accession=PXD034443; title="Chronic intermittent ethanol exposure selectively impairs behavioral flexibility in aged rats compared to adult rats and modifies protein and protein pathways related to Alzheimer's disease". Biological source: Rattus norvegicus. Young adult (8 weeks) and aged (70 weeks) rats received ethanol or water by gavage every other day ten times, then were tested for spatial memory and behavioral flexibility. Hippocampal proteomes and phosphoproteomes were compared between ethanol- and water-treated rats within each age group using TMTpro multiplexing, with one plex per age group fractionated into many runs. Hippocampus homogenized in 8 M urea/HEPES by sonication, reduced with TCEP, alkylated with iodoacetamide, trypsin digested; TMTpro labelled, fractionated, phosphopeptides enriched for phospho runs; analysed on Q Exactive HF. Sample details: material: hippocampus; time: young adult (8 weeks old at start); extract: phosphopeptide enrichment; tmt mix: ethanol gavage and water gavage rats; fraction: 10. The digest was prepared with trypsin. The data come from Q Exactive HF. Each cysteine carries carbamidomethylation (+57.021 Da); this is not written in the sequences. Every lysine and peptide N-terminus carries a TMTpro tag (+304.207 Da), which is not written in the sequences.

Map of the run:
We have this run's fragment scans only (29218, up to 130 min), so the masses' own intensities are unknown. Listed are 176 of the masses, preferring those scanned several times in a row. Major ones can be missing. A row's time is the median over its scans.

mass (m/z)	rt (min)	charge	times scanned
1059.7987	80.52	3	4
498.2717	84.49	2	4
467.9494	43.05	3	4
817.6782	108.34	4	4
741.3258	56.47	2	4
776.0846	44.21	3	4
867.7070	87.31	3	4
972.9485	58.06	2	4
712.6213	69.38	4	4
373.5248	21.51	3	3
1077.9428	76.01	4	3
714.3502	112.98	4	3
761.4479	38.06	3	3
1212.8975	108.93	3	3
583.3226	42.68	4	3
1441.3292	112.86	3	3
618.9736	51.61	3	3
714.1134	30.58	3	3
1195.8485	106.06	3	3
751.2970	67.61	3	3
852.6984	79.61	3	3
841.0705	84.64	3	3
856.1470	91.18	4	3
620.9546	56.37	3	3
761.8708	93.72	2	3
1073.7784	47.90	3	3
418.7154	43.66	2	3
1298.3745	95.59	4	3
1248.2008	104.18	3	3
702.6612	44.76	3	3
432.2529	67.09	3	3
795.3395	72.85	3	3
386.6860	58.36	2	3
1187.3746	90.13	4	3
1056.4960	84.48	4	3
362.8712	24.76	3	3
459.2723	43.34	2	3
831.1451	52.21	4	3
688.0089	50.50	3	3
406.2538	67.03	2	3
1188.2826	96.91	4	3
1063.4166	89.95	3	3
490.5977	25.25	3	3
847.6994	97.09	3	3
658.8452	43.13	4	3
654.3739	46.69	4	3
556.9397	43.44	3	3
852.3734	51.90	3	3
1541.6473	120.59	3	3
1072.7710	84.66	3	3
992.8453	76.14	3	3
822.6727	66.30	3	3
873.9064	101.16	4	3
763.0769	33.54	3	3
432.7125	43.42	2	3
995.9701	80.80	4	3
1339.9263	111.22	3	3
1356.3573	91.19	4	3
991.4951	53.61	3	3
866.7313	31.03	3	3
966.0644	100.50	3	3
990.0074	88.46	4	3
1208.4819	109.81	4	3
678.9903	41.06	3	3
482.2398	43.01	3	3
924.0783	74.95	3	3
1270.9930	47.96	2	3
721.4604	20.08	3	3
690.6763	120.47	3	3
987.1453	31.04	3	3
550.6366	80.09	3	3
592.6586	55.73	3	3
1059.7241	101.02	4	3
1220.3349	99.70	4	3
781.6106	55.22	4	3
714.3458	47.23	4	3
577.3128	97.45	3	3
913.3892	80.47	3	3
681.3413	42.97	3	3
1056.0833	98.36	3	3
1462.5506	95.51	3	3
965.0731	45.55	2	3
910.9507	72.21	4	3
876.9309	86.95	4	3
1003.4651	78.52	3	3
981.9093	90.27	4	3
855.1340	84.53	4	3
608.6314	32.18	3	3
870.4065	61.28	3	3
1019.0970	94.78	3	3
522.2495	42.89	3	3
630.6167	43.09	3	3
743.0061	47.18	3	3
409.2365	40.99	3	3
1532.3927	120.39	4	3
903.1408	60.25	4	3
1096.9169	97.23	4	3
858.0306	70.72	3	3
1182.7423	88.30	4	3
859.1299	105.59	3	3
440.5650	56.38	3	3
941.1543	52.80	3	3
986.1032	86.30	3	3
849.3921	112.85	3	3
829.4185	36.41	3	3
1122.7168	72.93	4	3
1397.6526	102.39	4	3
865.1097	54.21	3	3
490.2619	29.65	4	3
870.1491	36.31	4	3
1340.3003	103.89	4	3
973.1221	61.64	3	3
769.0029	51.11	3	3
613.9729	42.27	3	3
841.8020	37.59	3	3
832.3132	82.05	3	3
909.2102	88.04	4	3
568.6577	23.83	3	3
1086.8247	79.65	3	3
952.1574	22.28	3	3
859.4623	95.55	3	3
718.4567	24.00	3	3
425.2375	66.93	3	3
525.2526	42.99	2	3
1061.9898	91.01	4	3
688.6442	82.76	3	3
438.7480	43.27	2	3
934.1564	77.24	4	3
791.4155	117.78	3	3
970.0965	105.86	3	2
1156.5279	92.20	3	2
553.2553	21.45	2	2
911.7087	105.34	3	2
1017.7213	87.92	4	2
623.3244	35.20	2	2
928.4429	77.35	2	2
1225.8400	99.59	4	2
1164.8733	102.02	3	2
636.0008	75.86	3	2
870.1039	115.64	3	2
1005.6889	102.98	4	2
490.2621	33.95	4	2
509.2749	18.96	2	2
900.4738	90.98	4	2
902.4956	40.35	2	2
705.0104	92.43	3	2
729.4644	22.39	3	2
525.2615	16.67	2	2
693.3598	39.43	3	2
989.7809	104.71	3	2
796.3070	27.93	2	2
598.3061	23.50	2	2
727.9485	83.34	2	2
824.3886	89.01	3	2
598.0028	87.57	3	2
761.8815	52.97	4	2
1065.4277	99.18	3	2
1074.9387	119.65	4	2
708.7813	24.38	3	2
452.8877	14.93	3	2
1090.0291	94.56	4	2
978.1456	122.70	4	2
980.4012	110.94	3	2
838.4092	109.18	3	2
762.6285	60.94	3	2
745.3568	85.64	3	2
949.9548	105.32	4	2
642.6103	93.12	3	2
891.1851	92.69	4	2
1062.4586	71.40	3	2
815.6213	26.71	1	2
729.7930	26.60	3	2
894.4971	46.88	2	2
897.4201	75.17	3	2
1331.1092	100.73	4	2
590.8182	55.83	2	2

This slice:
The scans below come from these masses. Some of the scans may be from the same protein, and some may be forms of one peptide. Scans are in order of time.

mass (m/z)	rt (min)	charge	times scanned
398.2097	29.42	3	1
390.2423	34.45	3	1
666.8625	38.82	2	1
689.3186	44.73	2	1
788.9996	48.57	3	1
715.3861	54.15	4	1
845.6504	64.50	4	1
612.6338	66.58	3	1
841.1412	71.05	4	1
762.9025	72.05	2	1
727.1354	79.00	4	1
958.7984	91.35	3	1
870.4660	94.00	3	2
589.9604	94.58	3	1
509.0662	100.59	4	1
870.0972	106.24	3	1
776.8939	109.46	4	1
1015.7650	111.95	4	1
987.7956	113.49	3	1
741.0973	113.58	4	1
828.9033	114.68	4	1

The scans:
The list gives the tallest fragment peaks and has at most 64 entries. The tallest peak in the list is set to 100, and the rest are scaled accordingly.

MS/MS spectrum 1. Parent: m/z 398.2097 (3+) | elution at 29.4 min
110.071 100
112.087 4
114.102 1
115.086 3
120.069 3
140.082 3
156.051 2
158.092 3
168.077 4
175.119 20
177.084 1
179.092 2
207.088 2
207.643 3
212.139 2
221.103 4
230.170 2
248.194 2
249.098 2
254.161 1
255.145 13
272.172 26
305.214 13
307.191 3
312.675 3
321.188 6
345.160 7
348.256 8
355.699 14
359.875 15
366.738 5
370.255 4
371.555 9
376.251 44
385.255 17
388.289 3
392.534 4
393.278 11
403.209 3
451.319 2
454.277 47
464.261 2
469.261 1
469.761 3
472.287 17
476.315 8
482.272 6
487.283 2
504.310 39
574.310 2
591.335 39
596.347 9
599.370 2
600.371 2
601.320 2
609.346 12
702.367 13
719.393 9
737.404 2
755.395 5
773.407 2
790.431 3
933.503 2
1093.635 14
Suggested sequence: AQHS(ph)LPR, very high
Source protein: Dual specificity testis-specific protein kinase 1 (Tesk1, Q63572)
Explained peaks: imm(H) 110.07, imm(R-NH3) 112.09, y1-NH3 158.09, y1 175.12, y2-H2O 254.16, y2-NH3 255.15, y2 272.17, cleaved tag 305.21, b3-NH3²⁺ 312.68, b3²⁺ 321.19, y5²⁺ 345.16, a1 348.26, b4-H3PO4²⁺ 355.70, b1 376.25, y3 385.26, p-NH3³⁺ 392.53, y4-H3PO4 454.28, a2 476.32, b2-NH3 487.28, b2 504.31, y5-H3PO4 591.34, y6-H3PO4 719.39

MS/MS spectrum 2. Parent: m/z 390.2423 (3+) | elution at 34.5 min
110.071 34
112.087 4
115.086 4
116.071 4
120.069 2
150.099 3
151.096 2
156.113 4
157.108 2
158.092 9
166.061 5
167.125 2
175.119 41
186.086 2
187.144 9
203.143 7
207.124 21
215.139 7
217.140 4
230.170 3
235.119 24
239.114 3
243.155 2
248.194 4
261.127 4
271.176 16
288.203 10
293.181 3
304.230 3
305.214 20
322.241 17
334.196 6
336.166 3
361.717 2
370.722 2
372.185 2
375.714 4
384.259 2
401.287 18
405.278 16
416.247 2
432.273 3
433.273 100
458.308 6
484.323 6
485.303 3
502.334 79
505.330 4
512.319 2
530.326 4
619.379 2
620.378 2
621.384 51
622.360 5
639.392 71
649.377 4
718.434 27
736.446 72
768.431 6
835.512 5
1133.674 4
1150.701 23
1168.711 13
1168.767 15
Suggested sequence: QPHTILR, very high
Source protein: Synaptogyrin-1 (Syngr1, Q62876)
Explained peaks: imm(H) 110.07, imm(R-NH3) 112.09, y1-H2O 157.11, y1-NH3 158.09, y1 175.12, internal TI-CO 187.14, internal PH-CO 207.12, internal TI 215.14, internal PH 235.12, internal HT 239.11, y4-NH3²⁺ 243.16, y2-NH3 271.18, y2 288.20, cleaved tag 305.21, b3²⁺ 334.20, internal PHT 336.17, b4-H2O²⁺ 375.71, y3-NH3 384.26, y3 401.29, a1 405.28, b1 433.27, y4-H2O 484.32, y4-NH3 485.30, y4 502.33, b2-H2O 512.32, b2 530.33, y5-H2O 621.38, y5-NH3 622.36, y5 639.39, b3-H2O 649.38, y6-H2O 718.43, y6 736.45, b4 768.43, p 1168.71

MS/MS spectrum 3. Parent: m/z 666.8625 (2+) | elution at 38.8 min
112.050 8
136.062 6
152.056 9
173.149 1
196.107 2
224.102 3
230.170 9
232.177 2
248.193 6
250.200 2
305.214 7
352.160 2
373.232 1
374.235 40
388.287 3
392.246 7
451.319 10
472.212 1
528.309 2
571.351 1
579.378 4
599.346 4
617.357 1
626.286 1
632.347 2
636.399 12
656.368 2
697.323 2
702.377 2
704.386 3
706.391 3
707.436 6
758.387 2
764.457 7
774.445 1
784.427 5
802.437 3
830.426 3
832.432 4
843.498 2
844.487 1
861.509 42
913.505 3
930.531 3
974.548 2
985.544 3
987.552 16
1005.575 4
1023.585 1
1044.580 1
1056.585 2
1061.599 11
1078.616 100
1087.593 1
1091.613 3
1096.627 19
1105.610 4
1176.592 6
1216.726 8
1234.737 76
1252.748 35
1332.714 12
Suggested sequence: S(ph)PGAGQK, very high
Source protein: Sphingomyelin phosphodiesterase 3 (Smpd3, O35049) (or a close relative)
Explained peaks: cleaved tag 305.21, y1 451.32, b1 472.21, b3-H3PO4 528.31, y2 579.38, b4-H3PO4 599.35, b3 626.29, y3 636.40, b5-H3PO4 656.37, b4 697.32, y4 707.44, y5 764.46, b6-H3PO4 784.43, y6-NH3 844.49, y6 861.51, p 1332.71

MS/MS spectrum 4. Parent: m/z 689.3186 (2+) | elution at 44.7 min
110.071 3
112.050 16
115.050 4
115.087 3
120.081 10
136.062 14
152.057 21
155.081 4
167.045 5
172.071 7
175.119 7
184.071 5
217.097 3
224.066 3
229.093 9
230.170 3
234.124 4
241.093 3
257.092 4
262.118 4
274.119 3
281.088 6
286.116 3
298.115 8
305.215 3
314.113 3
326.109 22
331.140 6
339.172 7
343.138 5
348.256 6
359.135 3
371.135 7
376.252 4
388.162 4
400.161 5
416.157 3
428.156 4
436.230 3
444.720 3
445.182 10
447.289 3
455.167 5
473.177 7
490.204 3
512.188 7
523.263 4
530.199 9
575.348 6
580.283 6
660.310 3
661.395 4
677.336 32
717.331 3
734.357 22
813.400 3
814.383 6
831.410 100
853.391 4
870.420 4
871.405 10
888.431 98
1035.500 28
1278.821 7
Suggested sequence: unassigned

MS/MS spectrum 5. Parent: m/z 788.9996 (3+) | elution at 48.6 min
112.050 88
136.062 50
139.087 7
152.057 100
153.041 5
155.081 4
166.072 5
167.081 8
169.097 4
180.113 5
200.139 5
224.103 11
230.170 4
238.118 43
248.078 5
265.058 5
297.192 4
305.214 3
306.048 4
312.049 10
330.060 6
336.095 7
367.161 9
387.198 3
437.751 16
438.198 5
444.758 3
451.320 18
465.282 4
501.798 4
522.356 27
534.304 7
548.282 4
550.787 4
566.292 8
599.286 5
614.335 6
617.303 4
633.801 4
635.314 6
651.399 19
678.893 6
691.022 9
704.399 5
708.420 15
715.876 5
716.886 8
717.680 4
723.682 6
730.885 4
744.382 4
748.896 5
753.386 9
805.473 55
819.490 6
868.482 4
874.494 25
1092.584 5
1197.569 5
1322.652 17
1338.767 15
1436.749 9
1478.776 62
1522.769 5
Suggested sequence: unidentified

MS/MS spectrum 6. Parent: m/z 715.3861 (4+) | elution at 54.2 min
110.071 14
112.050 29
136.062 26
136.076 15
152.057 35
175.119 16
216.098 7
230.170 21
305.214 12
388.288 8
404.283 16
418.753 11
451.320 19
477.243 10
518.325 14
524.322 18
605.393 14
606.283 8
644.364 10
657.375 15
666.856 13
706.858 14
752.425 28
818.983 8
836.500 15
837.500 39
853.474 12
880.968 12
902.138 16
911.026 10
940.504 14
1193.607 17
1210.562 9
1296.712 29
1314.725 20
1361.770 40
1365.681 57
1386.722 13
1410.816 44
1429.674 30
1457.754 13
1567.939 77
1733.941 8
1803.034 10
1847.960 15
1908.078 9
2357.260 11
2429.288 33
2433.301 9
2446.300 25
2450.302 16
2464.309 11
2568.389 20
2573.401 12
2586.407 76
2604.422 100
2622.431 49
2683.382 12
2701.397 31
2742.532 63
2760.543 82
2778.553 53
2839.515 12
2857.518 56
Suggested sequence: VGGYATSPSS(ph)PKKEASSGR, high
Source protein: EMAP like 2 (Eml2, A0A8I6AQQ2)
Explained peaks: imm(Y) 136.08, y1 175.12, cleaved tag 305.21, b1 404.28, y5 477.24, b3 518.33, y6 606.28, b5 752.43, y10-H3PO4²⁺ 818.98, b6 853.47, y12-H3PO4²⁺ 911.03, b7 940.50, b10-H3PO4 1193.61, y9 1567.94, y13-H3PO4 1908.08, y18-H3PO4 2357.26

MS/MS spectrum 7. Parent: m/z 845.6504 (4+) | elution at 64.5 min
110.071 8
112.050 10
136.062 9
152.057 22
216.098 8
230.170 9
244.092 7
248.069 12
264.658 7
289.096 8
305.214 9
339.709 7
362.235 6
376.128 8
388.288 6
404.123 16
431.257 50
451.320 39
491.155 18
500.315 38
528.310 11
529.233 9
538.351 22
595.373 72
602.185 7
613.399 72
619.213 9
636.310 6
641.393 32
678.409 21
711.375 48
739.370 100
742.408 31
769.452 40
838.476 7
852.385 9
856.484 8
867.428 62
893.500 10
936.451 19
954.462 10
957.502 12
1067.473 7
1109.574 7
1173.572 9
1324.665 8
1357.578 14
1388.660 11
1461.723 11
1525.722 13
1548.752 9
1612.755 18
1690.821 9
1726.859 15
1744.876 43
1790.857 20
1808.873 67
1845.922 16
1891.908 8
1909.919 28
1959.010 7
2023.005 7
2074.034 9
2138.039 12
Suggested sequence: GS(ph)PIQSCQDLTPVSHSQSESQM(ox)GSK, very high
Source protein: Netrin receptor DCC (Dcc, Q63155)
Explained peaks: imm(H) 110.07, internal QS 216.10, internal QD 244.09, internal SC 248.07, internal CQ 289.10, cleaved tag 305.21, b1 362.24, internal QSC 376.13, internal CQD 404.12, b2-H3PO4 431.26, y1 451.32, internal SCQD 491.16, b3-H3PO4 528.31, b2 529.23, y2 538.35, y3 595.37, internal PVSHSQ 636.31, b4-H3PO4 641.39, y4-CH4SO 678.41, a4 711.38, b4 739.37, y4 742.41, b5-H3PO4 769.45, b6-H3PO4 856.48, b5 867.43, y6-CH4SO 893.50, b6-H2O 936.45, b6 954.46, y6 957.50, y8-CH4SO 1109.57, y8 1173.57, y10-CH4SO 1324.67, b9 1357.58, y10 1388.66, y11-CH4SO 1461.72, y11 1525.72, y12-CH4SO 1548.75, y12 1612.76, y14-CH4SO 1744.88, y14-H2O 1790.86, y14 1808.87, y15-CH4SO 1845.92, y15-H2O 1891.91, y15 1909.92, y16-CH4SO 1959.01, y16 2023.01, y17-CH4SO 2074.03, y17 2138.04

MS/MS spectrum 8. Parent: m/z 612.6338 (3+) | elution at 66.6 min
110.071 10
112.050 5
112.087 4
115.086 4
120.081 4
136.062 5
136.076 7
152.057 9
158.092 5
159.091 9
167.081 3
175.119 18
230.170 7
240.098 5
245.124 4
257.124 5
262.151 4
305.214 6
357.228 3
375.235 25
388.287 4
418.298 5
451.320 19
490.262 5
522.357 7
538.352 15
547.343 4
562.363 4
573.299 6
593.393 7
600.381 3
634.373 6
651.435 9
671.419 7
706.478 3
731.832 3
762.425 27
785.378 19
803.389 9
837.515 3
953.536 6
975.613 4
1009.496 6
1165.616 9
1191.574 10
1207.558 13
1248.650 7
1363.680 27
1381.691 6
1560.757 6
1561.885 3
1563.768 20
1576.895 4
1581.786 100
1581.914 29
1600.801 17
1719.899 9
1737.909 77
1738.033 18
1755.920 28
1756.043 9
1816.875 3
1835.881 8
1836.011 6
Suggested sequence: LESYRPDT(ph)DLSR, very high
Source protein: Cyclin Y (Ccny, A0A8I5ZU57)
Explained peaks: imm(R-NH3) 112.09, imm(Y) 136.08, y1-NH3 158.09, y1 175.12, y2-NH3 245.12, y2 262.15, cleaved tag 305.21, y3-H2O 357.23, y3 375.24, b1 418.30, y4 490.26, b2 547.34, y5-H3PO4 573.30, b3 634.37, y7-H3PO4 785.38, b5 953.54, b7 1165.62, y10-H3PO4 1191.57, b8-H3PO4 1248.65, b9-H3PO4 1363.68, p 1835.88

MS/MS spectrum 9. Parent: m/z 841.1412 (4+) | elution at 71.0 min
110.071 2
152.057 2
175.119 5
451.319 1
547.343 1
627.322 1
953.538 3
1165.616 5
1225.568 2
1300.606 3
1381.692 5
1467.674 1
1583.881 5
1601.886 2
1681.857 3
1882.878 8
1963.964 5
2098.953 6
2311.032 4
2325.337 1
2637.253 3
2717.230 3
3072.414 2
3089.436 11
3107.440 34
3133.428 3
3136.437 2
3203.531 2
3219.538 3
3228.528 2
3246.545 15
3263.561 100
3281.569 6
Against scan 8, this peptide measures about 1525.66 Da heavier. Shared peaks include scan 8's b2, b5, b7 and y1.
Suggested sequence: LESYRPDTDLS(ph)REDTGCNLQHISDR, high
Source protein: Cyclin Y (Ccny, A0A8I5ZU57)
Explained peaks: imm(H) 110.07, y1 175.12, b2 547.34, y5 627.32, b5 953.54, b7 1165.62, y11 1300.61, b9 1381.69, y16-H3PO4 1882.88, b14-H3PO4 1963.96, y18-H3PO4 2098.95, y20-H3PO4 2311.03, b20-H3PO4 2637.25, b20-H2O 2717.23, b23 3072.41, b24-H3PO4 3089.44

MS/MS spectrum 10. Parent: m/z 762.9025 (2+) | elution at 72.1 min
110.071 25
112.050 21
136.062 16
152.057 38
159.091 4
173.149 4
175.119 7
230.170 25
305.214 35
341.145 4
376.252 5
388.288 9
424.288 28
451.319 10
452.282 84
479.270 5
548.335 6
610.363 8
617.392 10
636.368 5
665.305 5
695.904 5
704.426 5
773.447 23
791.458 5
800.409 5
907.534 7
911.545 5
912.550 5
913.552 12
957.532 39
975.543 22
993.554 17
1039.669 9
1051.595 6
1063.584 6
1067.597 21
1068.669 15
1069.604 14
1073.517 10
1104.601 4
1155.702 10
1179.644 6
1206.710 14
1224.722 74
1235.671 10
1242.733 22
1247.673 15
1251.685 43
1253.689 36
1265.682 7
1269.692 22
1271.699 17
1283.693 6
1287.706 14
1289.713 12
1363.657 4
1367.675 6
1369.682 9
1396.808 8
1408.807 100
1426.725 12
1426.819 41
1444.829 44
Suggested sequence: FPSKSSPS(ph), moderate; FPSKSS(ph)PS, very low
Source protein: Sodium-driven chloride bicarbonate exchanger (Slc4a10, Q80ZA5), if the peptide is right
Explained peaks (best match): cleaved tag 305.21, a1 424.29, b1 452.28, internal PSK 617.39, b3 636.37, internal PSKS 704.43, y5-H3PO4 791.46, y7-H3PO4 975.54, b4 1068.67, y7 1073.52, b5 1155.70, b6-H2O 1224.72, b6 1242.73

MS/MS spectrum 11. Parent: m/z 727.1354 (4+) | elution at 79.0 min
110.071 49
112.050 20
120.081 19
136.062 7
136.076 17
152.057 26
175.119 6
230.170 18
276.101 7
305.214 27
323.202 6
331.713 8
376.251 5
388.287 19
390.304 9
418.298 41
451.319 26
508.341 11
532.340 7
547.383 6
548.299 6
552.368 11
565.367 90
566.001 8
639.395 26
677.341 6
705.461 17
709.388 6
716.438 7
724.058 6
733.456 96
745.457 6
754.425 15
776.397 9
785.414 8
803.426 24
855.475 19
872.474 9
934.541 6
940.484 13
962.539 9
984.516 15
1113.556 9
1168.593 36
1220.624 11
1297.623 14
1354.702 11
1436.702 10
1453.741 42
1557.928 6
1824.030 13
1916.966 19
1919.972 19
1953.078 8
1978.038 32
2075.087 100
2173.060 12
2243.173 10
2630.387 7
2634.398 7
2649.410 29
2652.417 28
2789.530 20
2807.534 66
Suggested sequence: LFPAPPEKS(ph)HEETDSTK, very high
Source protein: Secretogranin-3 (Scg3, P47868)
Explained peaks: imm(H) 110.07, imm(F) 120.08, cleaved tag 305.21, a1 390.30, b1 418.30, y1 451.32, y2 552.37, b2 565.37, y3 639.40, a4 705.46, b4 733.46, y4 754.43, y5 855.48, y6 984.52, y7 1113.56, b9-H3PO4 1557.93, b11-H3PO4 1824.03, b12-H3PO4 1953.08, y12-H3PO4 1978.04, y13-H3PO4 2075.09, y13 2173.06, y15-H3PO4 2243.17

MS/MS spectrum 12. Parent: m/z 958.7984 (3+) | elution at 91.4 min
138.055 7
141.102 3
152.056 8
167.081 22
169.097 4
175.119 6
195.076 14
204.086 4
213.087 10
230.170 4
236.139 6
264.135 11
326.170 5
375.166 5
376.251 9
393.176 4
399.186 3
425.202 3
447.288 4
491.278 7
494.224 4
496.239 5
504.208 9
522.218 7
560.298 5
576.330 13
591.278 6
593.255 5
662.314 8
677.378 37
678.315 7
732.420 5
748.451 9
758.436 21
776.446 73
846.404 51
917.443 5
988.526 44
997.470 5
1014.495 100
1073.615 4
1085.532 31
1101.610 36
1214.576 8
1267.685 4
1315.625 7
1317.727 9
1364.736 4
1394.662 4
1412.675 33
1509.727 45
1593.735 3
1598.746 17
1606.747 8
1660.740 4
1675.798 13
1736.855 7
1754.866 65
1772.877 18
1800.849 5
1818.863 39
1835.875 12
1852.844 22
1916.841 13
Suggested sequence: AAETVPDLPS(ph)PPTEAPAPASNTSNR, very high
Source protein: Target of myb1 like 2 membrane trafficking protein (Tom1l2, A0A8I5ZP70)
Explained peaks: internal AP-CO 141.10, internal AP 169.10, y1 175.12, internal PD 213.09, internal PDL 326.17, b1 376.25, internal PTEA 399.19, internal PPTE 425.20, b2 447.29, internal PPTEA 496.24, b3 576.33, y5 591.28, b4 677.38, y6 678.32, a5 748.45, b5-H2O 758.44, b5 776.45, y8 846.40, y9 917.44, b7 988.53, y10-NH3 997.47, y10 1014.50, a8 1073.62, y11 1085.53, b8 1101.61, y12 1214.58, b10-H3PO4 1267.69, y13 1315.63, b11-H3PO4 1364.74, y14-H2O 1394.66, y14 1412.68, y15 1509.73, y17-H3PO4 1675.80

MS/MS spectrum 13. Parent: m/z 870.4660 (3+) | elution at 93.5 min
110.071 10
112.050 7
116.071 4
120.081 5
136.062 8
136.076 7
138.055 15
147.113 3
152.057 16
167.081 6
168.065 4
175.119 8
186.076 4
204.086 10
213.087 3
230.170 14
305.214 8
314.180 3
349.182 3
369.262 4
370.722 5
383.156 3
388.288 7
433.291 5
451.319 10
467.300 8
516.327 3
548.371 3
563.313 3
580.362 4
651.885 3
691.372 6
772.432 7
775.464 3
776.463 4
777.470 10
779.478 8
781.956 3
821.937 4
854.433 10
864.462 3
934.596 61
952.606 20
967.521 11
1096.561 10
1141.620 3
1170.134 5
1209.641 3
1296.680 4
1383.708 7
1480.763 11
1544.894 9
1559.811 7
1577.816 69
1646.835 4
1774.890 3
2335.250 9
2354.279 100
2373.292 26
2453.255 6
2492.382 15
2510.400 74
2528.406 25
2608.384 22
Suggested sequence: KQS(ph)PPSSLEIYQTLSSR, very high
Source protein: Stromal interaction molecule 2 (Stim2, A0A8I6A6S4)
Explained peaks: imm(Y) 136.08, y1 175.12, cleaved tag 305.21, y3 349.18, b1²⁺ 369.26, b2²⁺ 433.29, b4-H3PO4²⁺ 516.33, y5 563.31, b7-H3PO4²⁺ 651.89, y6 691.37, b9²⁺ 821.94, y7 854.43, p-H2O³⁺ 864.46, b3-H3PO4 934.60, y8 967.52, y9 1096.56, y10 1209.64, y11 1296.68, y12 1383.71, y13 1480.76, b9-H3PO4 1544.89, y14-H2O 1559.81, y14 1577.82, y15-H3PO4 1646.84, y16-H3PO4 1774.89

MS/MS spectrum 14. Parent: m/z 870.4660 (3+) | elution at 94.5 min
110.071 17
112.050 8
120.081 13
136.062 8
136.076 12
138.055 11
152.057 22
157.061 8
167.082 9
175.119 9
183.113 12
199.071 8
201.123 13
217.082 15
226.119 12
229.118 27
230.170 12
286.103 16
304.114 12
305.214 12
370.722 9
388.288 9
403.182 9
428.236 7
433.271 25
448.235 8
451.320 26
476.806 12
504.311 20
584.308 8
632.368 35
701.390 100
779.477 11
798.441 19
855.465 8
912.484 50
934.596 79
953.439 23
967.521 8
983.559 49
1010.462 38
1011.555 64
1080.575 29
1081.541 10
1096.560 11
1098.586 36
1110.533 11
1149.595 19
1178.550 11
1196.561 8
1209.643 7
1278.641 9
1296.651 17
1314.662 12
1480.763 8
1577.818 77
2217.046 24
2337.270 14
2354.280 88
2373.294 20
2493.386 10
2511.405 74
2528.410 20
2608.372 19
The same precursor as scan 13. The peaks in common include that scan's y1, y8, y9, y10, y13 and y14.
Suggested sequence: KQS(ph)PPSSLEIYQTLSSR, high
Source protein: Stromal interaction molecule 2 (Stim2, A0A8I6A6S4)
Explained peaks: imm(Y) 136.08, y1 175.12, cleaved tag 305.21, b3-H3PO4 934.60, y8 967.52, y9 1096.56, y10 1209.64, y13 1480.76, y14 1577.82

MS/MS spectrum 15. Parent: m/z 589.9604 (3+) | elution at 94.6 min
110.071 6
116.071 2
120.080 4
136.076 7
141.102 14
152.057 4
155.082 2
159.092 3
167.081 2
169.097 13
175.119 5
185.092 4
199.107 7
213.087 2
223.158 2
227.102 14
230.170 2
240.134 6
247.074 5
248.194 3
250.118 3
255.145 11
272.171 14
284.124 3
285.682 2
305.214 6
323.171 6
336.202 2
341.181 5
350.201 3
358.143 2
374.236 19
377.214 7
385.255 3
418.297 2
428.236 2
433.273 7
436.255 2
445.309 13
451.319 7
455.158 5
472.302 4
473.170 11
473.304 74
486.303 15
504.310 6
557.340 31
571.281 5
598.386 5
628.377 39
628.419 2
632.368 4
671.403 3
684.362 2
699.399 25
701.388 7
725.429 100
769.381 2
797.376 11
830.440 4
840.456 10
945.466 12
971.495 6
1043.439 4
Suggested sequence: S(ph)VPEMDPAATIPR, very high
Source protein: Target of myb1 like 2 membrane trafficking protein (Tom1l2, A0A8I5ZP70)
Explained peaks: internal PA-CO 141.10, internal PA 169.10, y1 175.12, internal DP-CO 185.09, internal PE-CO 199.11, internal DP 213.09, internal PE 227.10, internal PAA 240.13, internal MD 247.07, y2-NH3 255.15, y2 272.17, internal DPA 284.12, cleaved tag 305.21, internal PAAT 341.18, internal PEM 358.14, y3 385.26, internal PEMD 473.17, b2-H3PO4 473.30, y4 486.30, y5 557.34, b2 571.28, y6 628.38, b4-H3PO4 699.40, y7 725.43, a4 769.38, b4 797.38, b5-H3PO4 830.44, y8 840.46, b6-H3PO4 945.47, y9 971.50, b6 1043.44

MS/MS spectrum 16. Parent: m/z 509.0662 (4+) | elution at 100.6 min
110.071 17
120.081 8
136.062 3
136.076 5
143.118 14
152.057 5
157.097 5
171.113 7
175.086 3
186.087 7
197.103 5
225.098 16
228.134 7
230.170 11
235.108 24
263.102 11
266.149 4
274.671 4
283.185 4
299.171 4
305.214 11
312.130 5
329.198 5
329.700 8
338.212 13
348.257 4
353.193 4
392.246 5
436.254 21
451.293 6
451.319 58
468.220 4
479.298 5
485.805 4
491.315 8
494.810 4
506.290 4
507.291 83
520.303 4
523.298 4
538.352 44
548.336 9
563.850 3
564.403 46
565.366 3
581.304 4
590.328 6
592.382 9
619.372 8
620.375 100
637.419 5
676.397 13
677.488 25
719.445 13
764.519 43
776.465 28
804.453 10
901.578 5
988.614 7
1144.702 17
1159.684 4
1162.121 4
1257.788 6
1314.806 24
Suggested sequence: MALVGLGVSHSILK, very high
Source protein: Cytochrome b-c1 complex subunit 2, mitochondrial (Uqcrc2, P32551)
Explained peaks: imm(H) 110.07, internal GL-CO 143.12, internal VG 157.10, internal GL 171.11, internal SH-CO 197.10, internal SH 225.10, internal GLG 228.13, cleaved tag 305.21, internal SHS 312.13, b1 436.25, y5²⁺ 451.29, y1 451.32, a2 479.30, y6-H2O²⁺ 485.81, y6²⁺ 494.81, b2 507.29, y8-H2O²⁺ 563.85, y2 564.40, a3 592.38, b3 620.38, y3 677.49, b4 719.45, y4 764.52, b5 776.47, y5 901.58, y6 988.61, y8 1144.70, y9 1257.79, y10 1314.81

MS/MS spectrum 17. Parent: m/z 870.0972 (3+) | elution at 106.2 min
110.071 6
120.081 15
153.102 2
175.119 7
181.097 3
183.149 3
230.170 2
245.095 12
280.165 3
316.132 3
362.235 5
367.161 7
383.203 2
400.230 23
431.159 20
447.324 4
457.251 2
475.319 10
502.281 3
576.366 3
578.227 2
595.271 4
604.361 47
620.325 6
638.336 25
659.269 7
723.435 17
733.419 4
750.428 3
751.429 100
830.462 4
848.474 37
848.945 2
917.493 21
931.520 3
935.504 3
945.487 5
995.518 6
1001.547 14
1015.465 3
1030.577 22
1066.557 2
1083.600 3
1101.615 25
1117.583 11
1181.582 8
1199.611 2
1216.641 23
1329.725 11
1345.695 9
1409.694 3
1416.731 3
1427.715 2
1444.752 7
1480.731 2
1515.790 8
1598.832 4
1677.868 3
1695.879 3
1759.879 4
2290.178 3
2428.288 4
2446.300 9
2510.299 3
Suggested sequence: GIEFPM(ox)ADLDALSPIHT(ph)PQR, moderate; GIEFPM(ox)ADLDALS(ph)PIHTPQR, very low
Source protein: Target of myb1 like 2 membrane trafficking protein (Tom1l2, A0A8I5ZP70)
Explained peaks (best match): imm(H) 110.07, imm(F) 120.08, y1 175.12, internal PM(ox) 245.10, internal PM(ox)A 316.13, b1 362.24, y3-NH3 383.20, y3 400.23, internal PM(ox)AD 431.16, a2 447.32, b2 475.32, a3 576.37, b3 604.36, y5-H3PO4 620.33, internal PM(ox)ADLD 659.27, a4 723.44, b4-H2O 733.42, b4 751.43, y8-H3PO4 917.49, b6-CH4SO 931.52, b6 995.52, y8 1015.47, y9-H3PO4 1030.58, b7 1066.56, y10-H3PO4 1101.62, b8-CH4SO 1117.58, b8 1181.58, y11-H3PO4 1216.64, y12-H3PO4 1329.73, b10-CH4SO 1345.70, b10 1409.69, b11-CH4SO 1416.73, y12 1427.72, y13-H3PO4 1444.75, b11 1480.73, y14-H3PO4 1515.79, b14-H2O 1759.88

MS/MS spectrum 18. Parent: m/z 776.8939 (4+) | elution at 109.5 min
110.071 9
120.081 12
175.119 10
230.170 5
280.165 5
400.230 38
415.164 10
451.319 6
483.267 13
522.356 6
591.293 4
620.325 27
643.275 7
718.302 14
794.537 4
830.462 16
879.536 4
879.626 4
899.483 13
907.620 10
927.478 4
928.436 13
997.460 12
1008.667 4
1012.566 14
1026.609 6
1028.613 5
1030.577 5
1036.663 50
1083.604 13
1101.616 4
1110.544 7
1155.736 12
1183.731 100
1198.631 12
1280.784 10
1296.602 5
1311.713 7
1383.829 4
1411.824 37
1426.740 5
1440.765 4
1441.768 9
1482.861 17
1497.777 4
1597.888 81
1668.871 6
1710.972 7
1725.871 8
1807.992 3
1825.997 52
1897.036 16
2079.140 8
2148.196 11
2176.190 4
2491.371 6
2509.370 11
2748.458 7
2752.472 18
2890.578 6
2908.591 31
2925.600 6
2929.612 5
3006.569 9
Suggested sequence: KGIEFPMADLDALS(ph)PIHT(ph)PQR, very high
Source protein: Target of myb1 like 2 membrane trafficking protein (Tom1l2, A0A8I5ZP70)
Explained peaks: imm(H) 110.07, imm(F) 120.08, y1 175.12, y3 400.23, internal PMAD 415.16, y4-H3PO4 483.27, y10-H3PO4²⁺ 591.29, y5-H3PO4 620.33, internal PMADLD 643.28, y5 718.30, b2 794.54, y7-H3PO4 830.46, a3 879.63, b3 907.62, y7 928.44, y8-H3PO4 997.46, a4 1008.67, b4 1036.66, y9-H3PO4 1110.54, a5 1155.74, b5 1183.73, b6 1280.78, y11-H3PO4 1296.60, a7 1383.83, b7 1411.82, b8 1482.86, b9 1597.89, b10 1710.97, b11-H2O 1807.99, b11 1826.00, b12 1897.04, b14-H3PO4 2079.14, b15-H3PO4 2176.19

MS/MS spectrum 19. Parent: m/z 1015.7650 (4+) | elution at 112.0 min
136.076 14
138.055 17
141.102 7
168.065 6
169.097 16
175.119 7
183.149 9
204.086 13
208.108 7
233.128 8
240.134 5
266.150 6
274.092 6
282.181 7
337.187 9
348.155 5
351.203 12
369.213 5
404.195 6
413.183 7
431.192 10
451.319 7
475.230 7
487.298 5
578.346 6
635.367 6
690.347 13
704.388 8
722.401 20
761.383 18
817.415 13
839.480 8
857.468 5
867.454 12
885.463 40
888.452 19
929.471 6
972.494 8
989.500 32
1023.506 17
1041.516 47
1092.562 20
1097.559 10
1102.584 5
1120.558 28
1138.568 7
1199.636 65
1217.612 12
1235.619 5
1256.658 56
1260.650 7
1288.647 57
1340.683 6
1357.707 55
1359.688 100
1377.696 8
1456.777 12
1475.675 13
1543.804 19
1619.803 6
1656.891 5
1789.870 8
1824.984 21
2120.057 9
Suggested sequence: TTAGSYSS(ph)PPAAPYSTLQAPALSVTGPITANSEQIAR, very high
Source protein: Target of myb1 like 2 membrane trafficking protein (Tom1l2, A0A8I5ZP70)
Explained peaks: imm(Y) 136.08, internal PA-CO 141.10, internal PA 169.10, y1 175.12, internal PAA 240.13, internal PPA 266.15, internal PAL 282.18, internal PPAA 337.19, internal PYS 348.16, internal PALS 369.21, y4 487.30, b3 578.35, b4 635.37, internal PYSTLQ 690.35, b5-H2O 704.39, b5 722.40, y7 817.42, a6 857.47, b6-H2O 867.45, b6 885.46, y8 888.45, b7 972.49, y9 989.50, b8-H3PO4 1041.52, y10 1102.58, b9-H3PO4 1138.57, y11 1199.64, b10-H3PO4 1235.62, y12 1256.66, y13-NH3 1340.68, y13 1357.71, b12-H3PO4 1377.70, y14 1456.78, b12 1475.68, y15 1543.80, y16 1656.89, y18 1824.98

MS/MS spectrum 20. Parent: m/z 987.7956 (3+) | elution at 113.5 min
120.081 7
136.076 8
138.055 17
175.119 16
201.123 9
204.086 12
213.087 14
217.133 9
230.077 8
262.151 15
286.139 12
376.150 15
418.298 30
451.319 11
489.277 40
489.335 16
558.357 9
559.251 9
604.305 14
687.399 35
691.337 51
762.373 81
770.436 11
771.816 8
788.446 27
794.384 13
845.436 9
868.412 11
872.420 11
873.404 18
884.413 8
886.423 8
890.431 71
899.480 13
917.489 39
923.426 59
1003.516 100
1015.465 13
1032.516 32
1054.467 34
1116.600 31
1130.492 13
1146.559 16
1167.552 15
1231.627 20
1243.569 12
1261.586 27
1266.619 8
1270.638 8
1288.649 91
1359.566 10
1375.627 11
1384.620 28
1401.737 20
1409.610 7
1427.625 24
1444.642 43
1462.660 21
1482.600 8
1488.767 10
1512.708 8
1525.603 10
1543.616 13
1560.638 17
Suggested sequence: LAS(ph)ETEDNDNSLGDILQASDNLSR, very high
Source protein: ADP-ribosylation factor-binding protein GGA3 (Gga3, A0A0G2JV04)
Explained peaks: y1 175.12, internal SL 201.12, internal DN 230.08, y2 262.15, internal LGD 286.14, b1 418.30, y4 489.28, b2 489.34, b3-H3PO4 558.36, y5 604.31, b4-H3PO4 687.40, y6 691.34, y7 762.37, b5-H3PO4 788.45, b5-H2O 868.41, y8-H2O 872.42, y8-NH3 873.40, b5 886.42, y8 890.43, b6-H3PO4 917.49, y9 1003.52, b6 1015.47, b7-H3PO4 1032.52, y10 1116.60, b7 1130.49, b8-H3PO4 1146.56, y11 1231.63, b9-H3PO4 1261.59, y12-H2O 1270.64, y12 1288.65, b9 1359.57, b10-H3PO4 1375.63, y13 1401.74, b11-H3PO4 1462.66, y14 1488.77, b11-NH3 1543.62, b11 1560.64

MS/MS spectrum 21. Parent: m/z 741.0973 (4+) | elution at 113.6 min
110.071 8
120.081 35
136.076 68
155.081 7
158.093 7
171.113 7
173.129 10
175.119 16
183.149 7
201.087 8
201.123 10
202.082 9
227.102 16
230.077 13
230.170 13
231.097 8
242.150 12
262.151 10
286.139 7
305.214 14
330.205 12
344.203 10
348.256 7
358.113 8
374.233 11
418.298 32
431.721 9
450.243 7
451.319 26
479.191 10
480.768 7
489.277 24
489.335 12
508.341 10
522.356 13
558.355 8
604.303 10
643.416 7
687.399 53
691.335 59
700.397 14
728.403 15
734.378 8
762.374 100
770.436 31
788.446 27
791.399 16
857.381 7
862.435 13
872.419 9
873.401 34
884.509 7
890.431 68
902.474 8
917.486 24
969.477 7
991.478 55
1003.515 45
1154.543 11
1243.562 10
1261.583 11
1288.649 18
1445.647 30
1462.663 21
The same neutral mass as scan 20, at another charge and at about the same time. The peaks in common include scan 20's y2, y4, y5, y6, y7, y8, y9 and y12.
Suggested sequence: LAS(ph)ETEDNDNSLGDILQASDNLSR, very high
Source protein: ADP-ribosylation factor-binding protein GGA3 (Gga3, A0A0G2JV04)
Explained peaks: y1-NH3 158.09, internal LG 171.11, internal SL-CO 173.13, y1 175.12, internal SL 201.12, internal NS 202.08, internal DN 230.08, internal ET 231.10, internal LQ 242.15, y2 262.15, internal LGD 286.14, cleaved tag 305.21, b1 418.30, y4 489.28, b2 489.34, b3-H3PO4 558.36, y5 604.30, b4-H3PO4 687.40, y6 691.34, y7 762.37, b5-H3PO4 788.45, y8-H2O 872.42, y8-NH3 873.40, y8 890.43, b6-H3PO4 917.49, y9 1003.52, b9-H3PO4 1261.58, y12 1288.65, b11-H3PO4 1462.66

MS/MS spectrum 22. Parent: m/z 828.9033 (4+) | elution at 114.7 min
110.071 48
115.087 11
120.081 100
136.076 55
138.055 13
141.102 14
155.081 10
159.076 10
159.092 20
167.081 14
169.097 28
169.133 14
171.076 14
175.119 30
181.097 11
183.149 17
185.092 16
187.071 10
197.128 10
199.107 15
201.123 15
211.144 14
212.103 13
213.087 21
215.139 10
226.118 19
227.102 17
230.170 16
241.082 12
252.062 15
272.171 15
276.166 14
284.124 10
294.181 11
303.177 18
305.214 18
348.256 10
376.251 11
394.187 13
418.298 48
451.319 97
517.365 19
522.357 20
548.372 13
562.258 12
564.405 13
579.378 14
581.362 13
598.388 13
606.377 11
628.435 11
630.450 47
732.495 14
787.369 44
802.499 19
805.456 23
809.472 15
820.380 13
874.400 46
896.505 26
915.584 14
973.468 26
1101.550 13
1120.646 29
Suggested sequence: IYIDSPT(ph)NTSISAASFSSLVSPQGSDGAR, very low; IYIDSPTNTS(ph)ISAASFSSLVSPQGSDGAR, very low; IYIDS(ph)PTNTSISAASFSSLVSPQGSDGAR, very low; IYIDSPTNTSISAASFSS(ph)LVSPQGSDGAR, very low
Source protein: Sphingomyelin phosphodiesterase 3 (Smpd3, O35049), if the peptide is right
Explained peaks (best match): imm(F) 120.08, imm(Y) 136.08, y1 175.12, y3 303.18, cleaved tag 305.21, y8²⁺ 394.19, b1 418.30, y6 562.26, b2 581.36, y8 787.37, b4 809.47, y9 874.40, b5 896.51, y10 973.47

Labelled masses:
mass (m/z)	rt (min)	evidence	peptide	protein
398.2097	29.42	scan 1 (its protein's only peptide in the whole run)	AQHS(ph)LPR	Tesk1 (rests on one peptide)
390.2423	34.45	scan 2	QPHTILR	Syngr1
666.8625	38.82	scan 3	S(ph)PGAGQK	Smpd3 (or a close relative)
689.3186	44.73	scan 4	unknown	-
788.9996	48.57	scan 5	unknown	-
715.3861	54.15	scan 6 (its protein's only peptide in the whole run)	VGGYATSPSS(ph)PKKEASSGR	Eml2 (rests on one peptide)
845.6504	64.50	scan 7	GS(ph)PIQSCQDLTPVSHSQSESQM(ox)GSK	Dcc
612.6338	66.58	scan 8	LESYRPDT(ph)DLSR	Ccny
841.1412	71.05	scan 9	LESYRPDTDLS(ph)REDTGCNLQHISDR	Ccny
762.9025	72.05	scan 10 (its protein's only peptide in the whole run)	FPSKSSPS(ph) (uncertain)	Slc4a10, if the peptide is right (rests on one peptide)
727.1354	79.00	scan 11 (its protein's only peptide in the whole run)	LFPAPPEKS(ph)HEETDSTK	Scg3 (rests on one peptide)
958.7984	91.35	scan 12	AAETVPDLPS(ph)PPTEAPAPASNTSNR	Tom1l2
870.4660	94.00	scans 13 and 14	KQS(ph)PPSSLEIYQTLSSR	Stim2
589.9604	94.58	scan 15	S(ph)VPEMDPAATIPR	Tom1l2
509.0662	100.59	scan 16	MALVGLGVSHSILK	Uqcrc2
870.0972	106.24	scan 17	GIEFPM(ox)ADLDALSPIHT(ph)PQR (site uncertain)	Tom1l2
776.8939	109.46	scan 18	KGIEFPMADLDALS(ph)PIHT(ph)PQR	Tom1l2
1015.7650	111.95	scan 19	TTAGSYSS(ph)PPAAPYSTLQAPALSVTGPITANSEQIAR	Tom1l2
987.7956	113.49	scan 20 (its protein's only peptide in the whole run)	LAS(ph)ETEDNDNSLGDILQASDNLSR	Gga3 (rests on one peptide)
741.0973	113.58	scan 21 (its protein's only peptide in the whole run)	LAS(ph)ETEDNDNSLGDILQASDNLSR	Gga3 (rests on one peptide)
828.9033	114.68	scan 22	IYIDSPT(ph)NTSISAASFSSLVSPQGSDGAR (only a guess)	Smpd3, if the peptide is right

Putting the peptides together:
- Scans 8 and 9: 2 peptides of Cyclin Y (Ccny, A0A8I5ZU57). These scans cover residues 23-47 of its 341 residues.
- Scans 12, 15, 17, 18 and 19: 5 peptides of Target of myb1 like 2 membrane trafficking protein (Tom1l2, A0A8I5ZP70). These scans cover residues 147-180, 187-223 and 491-515 of its 528 residues.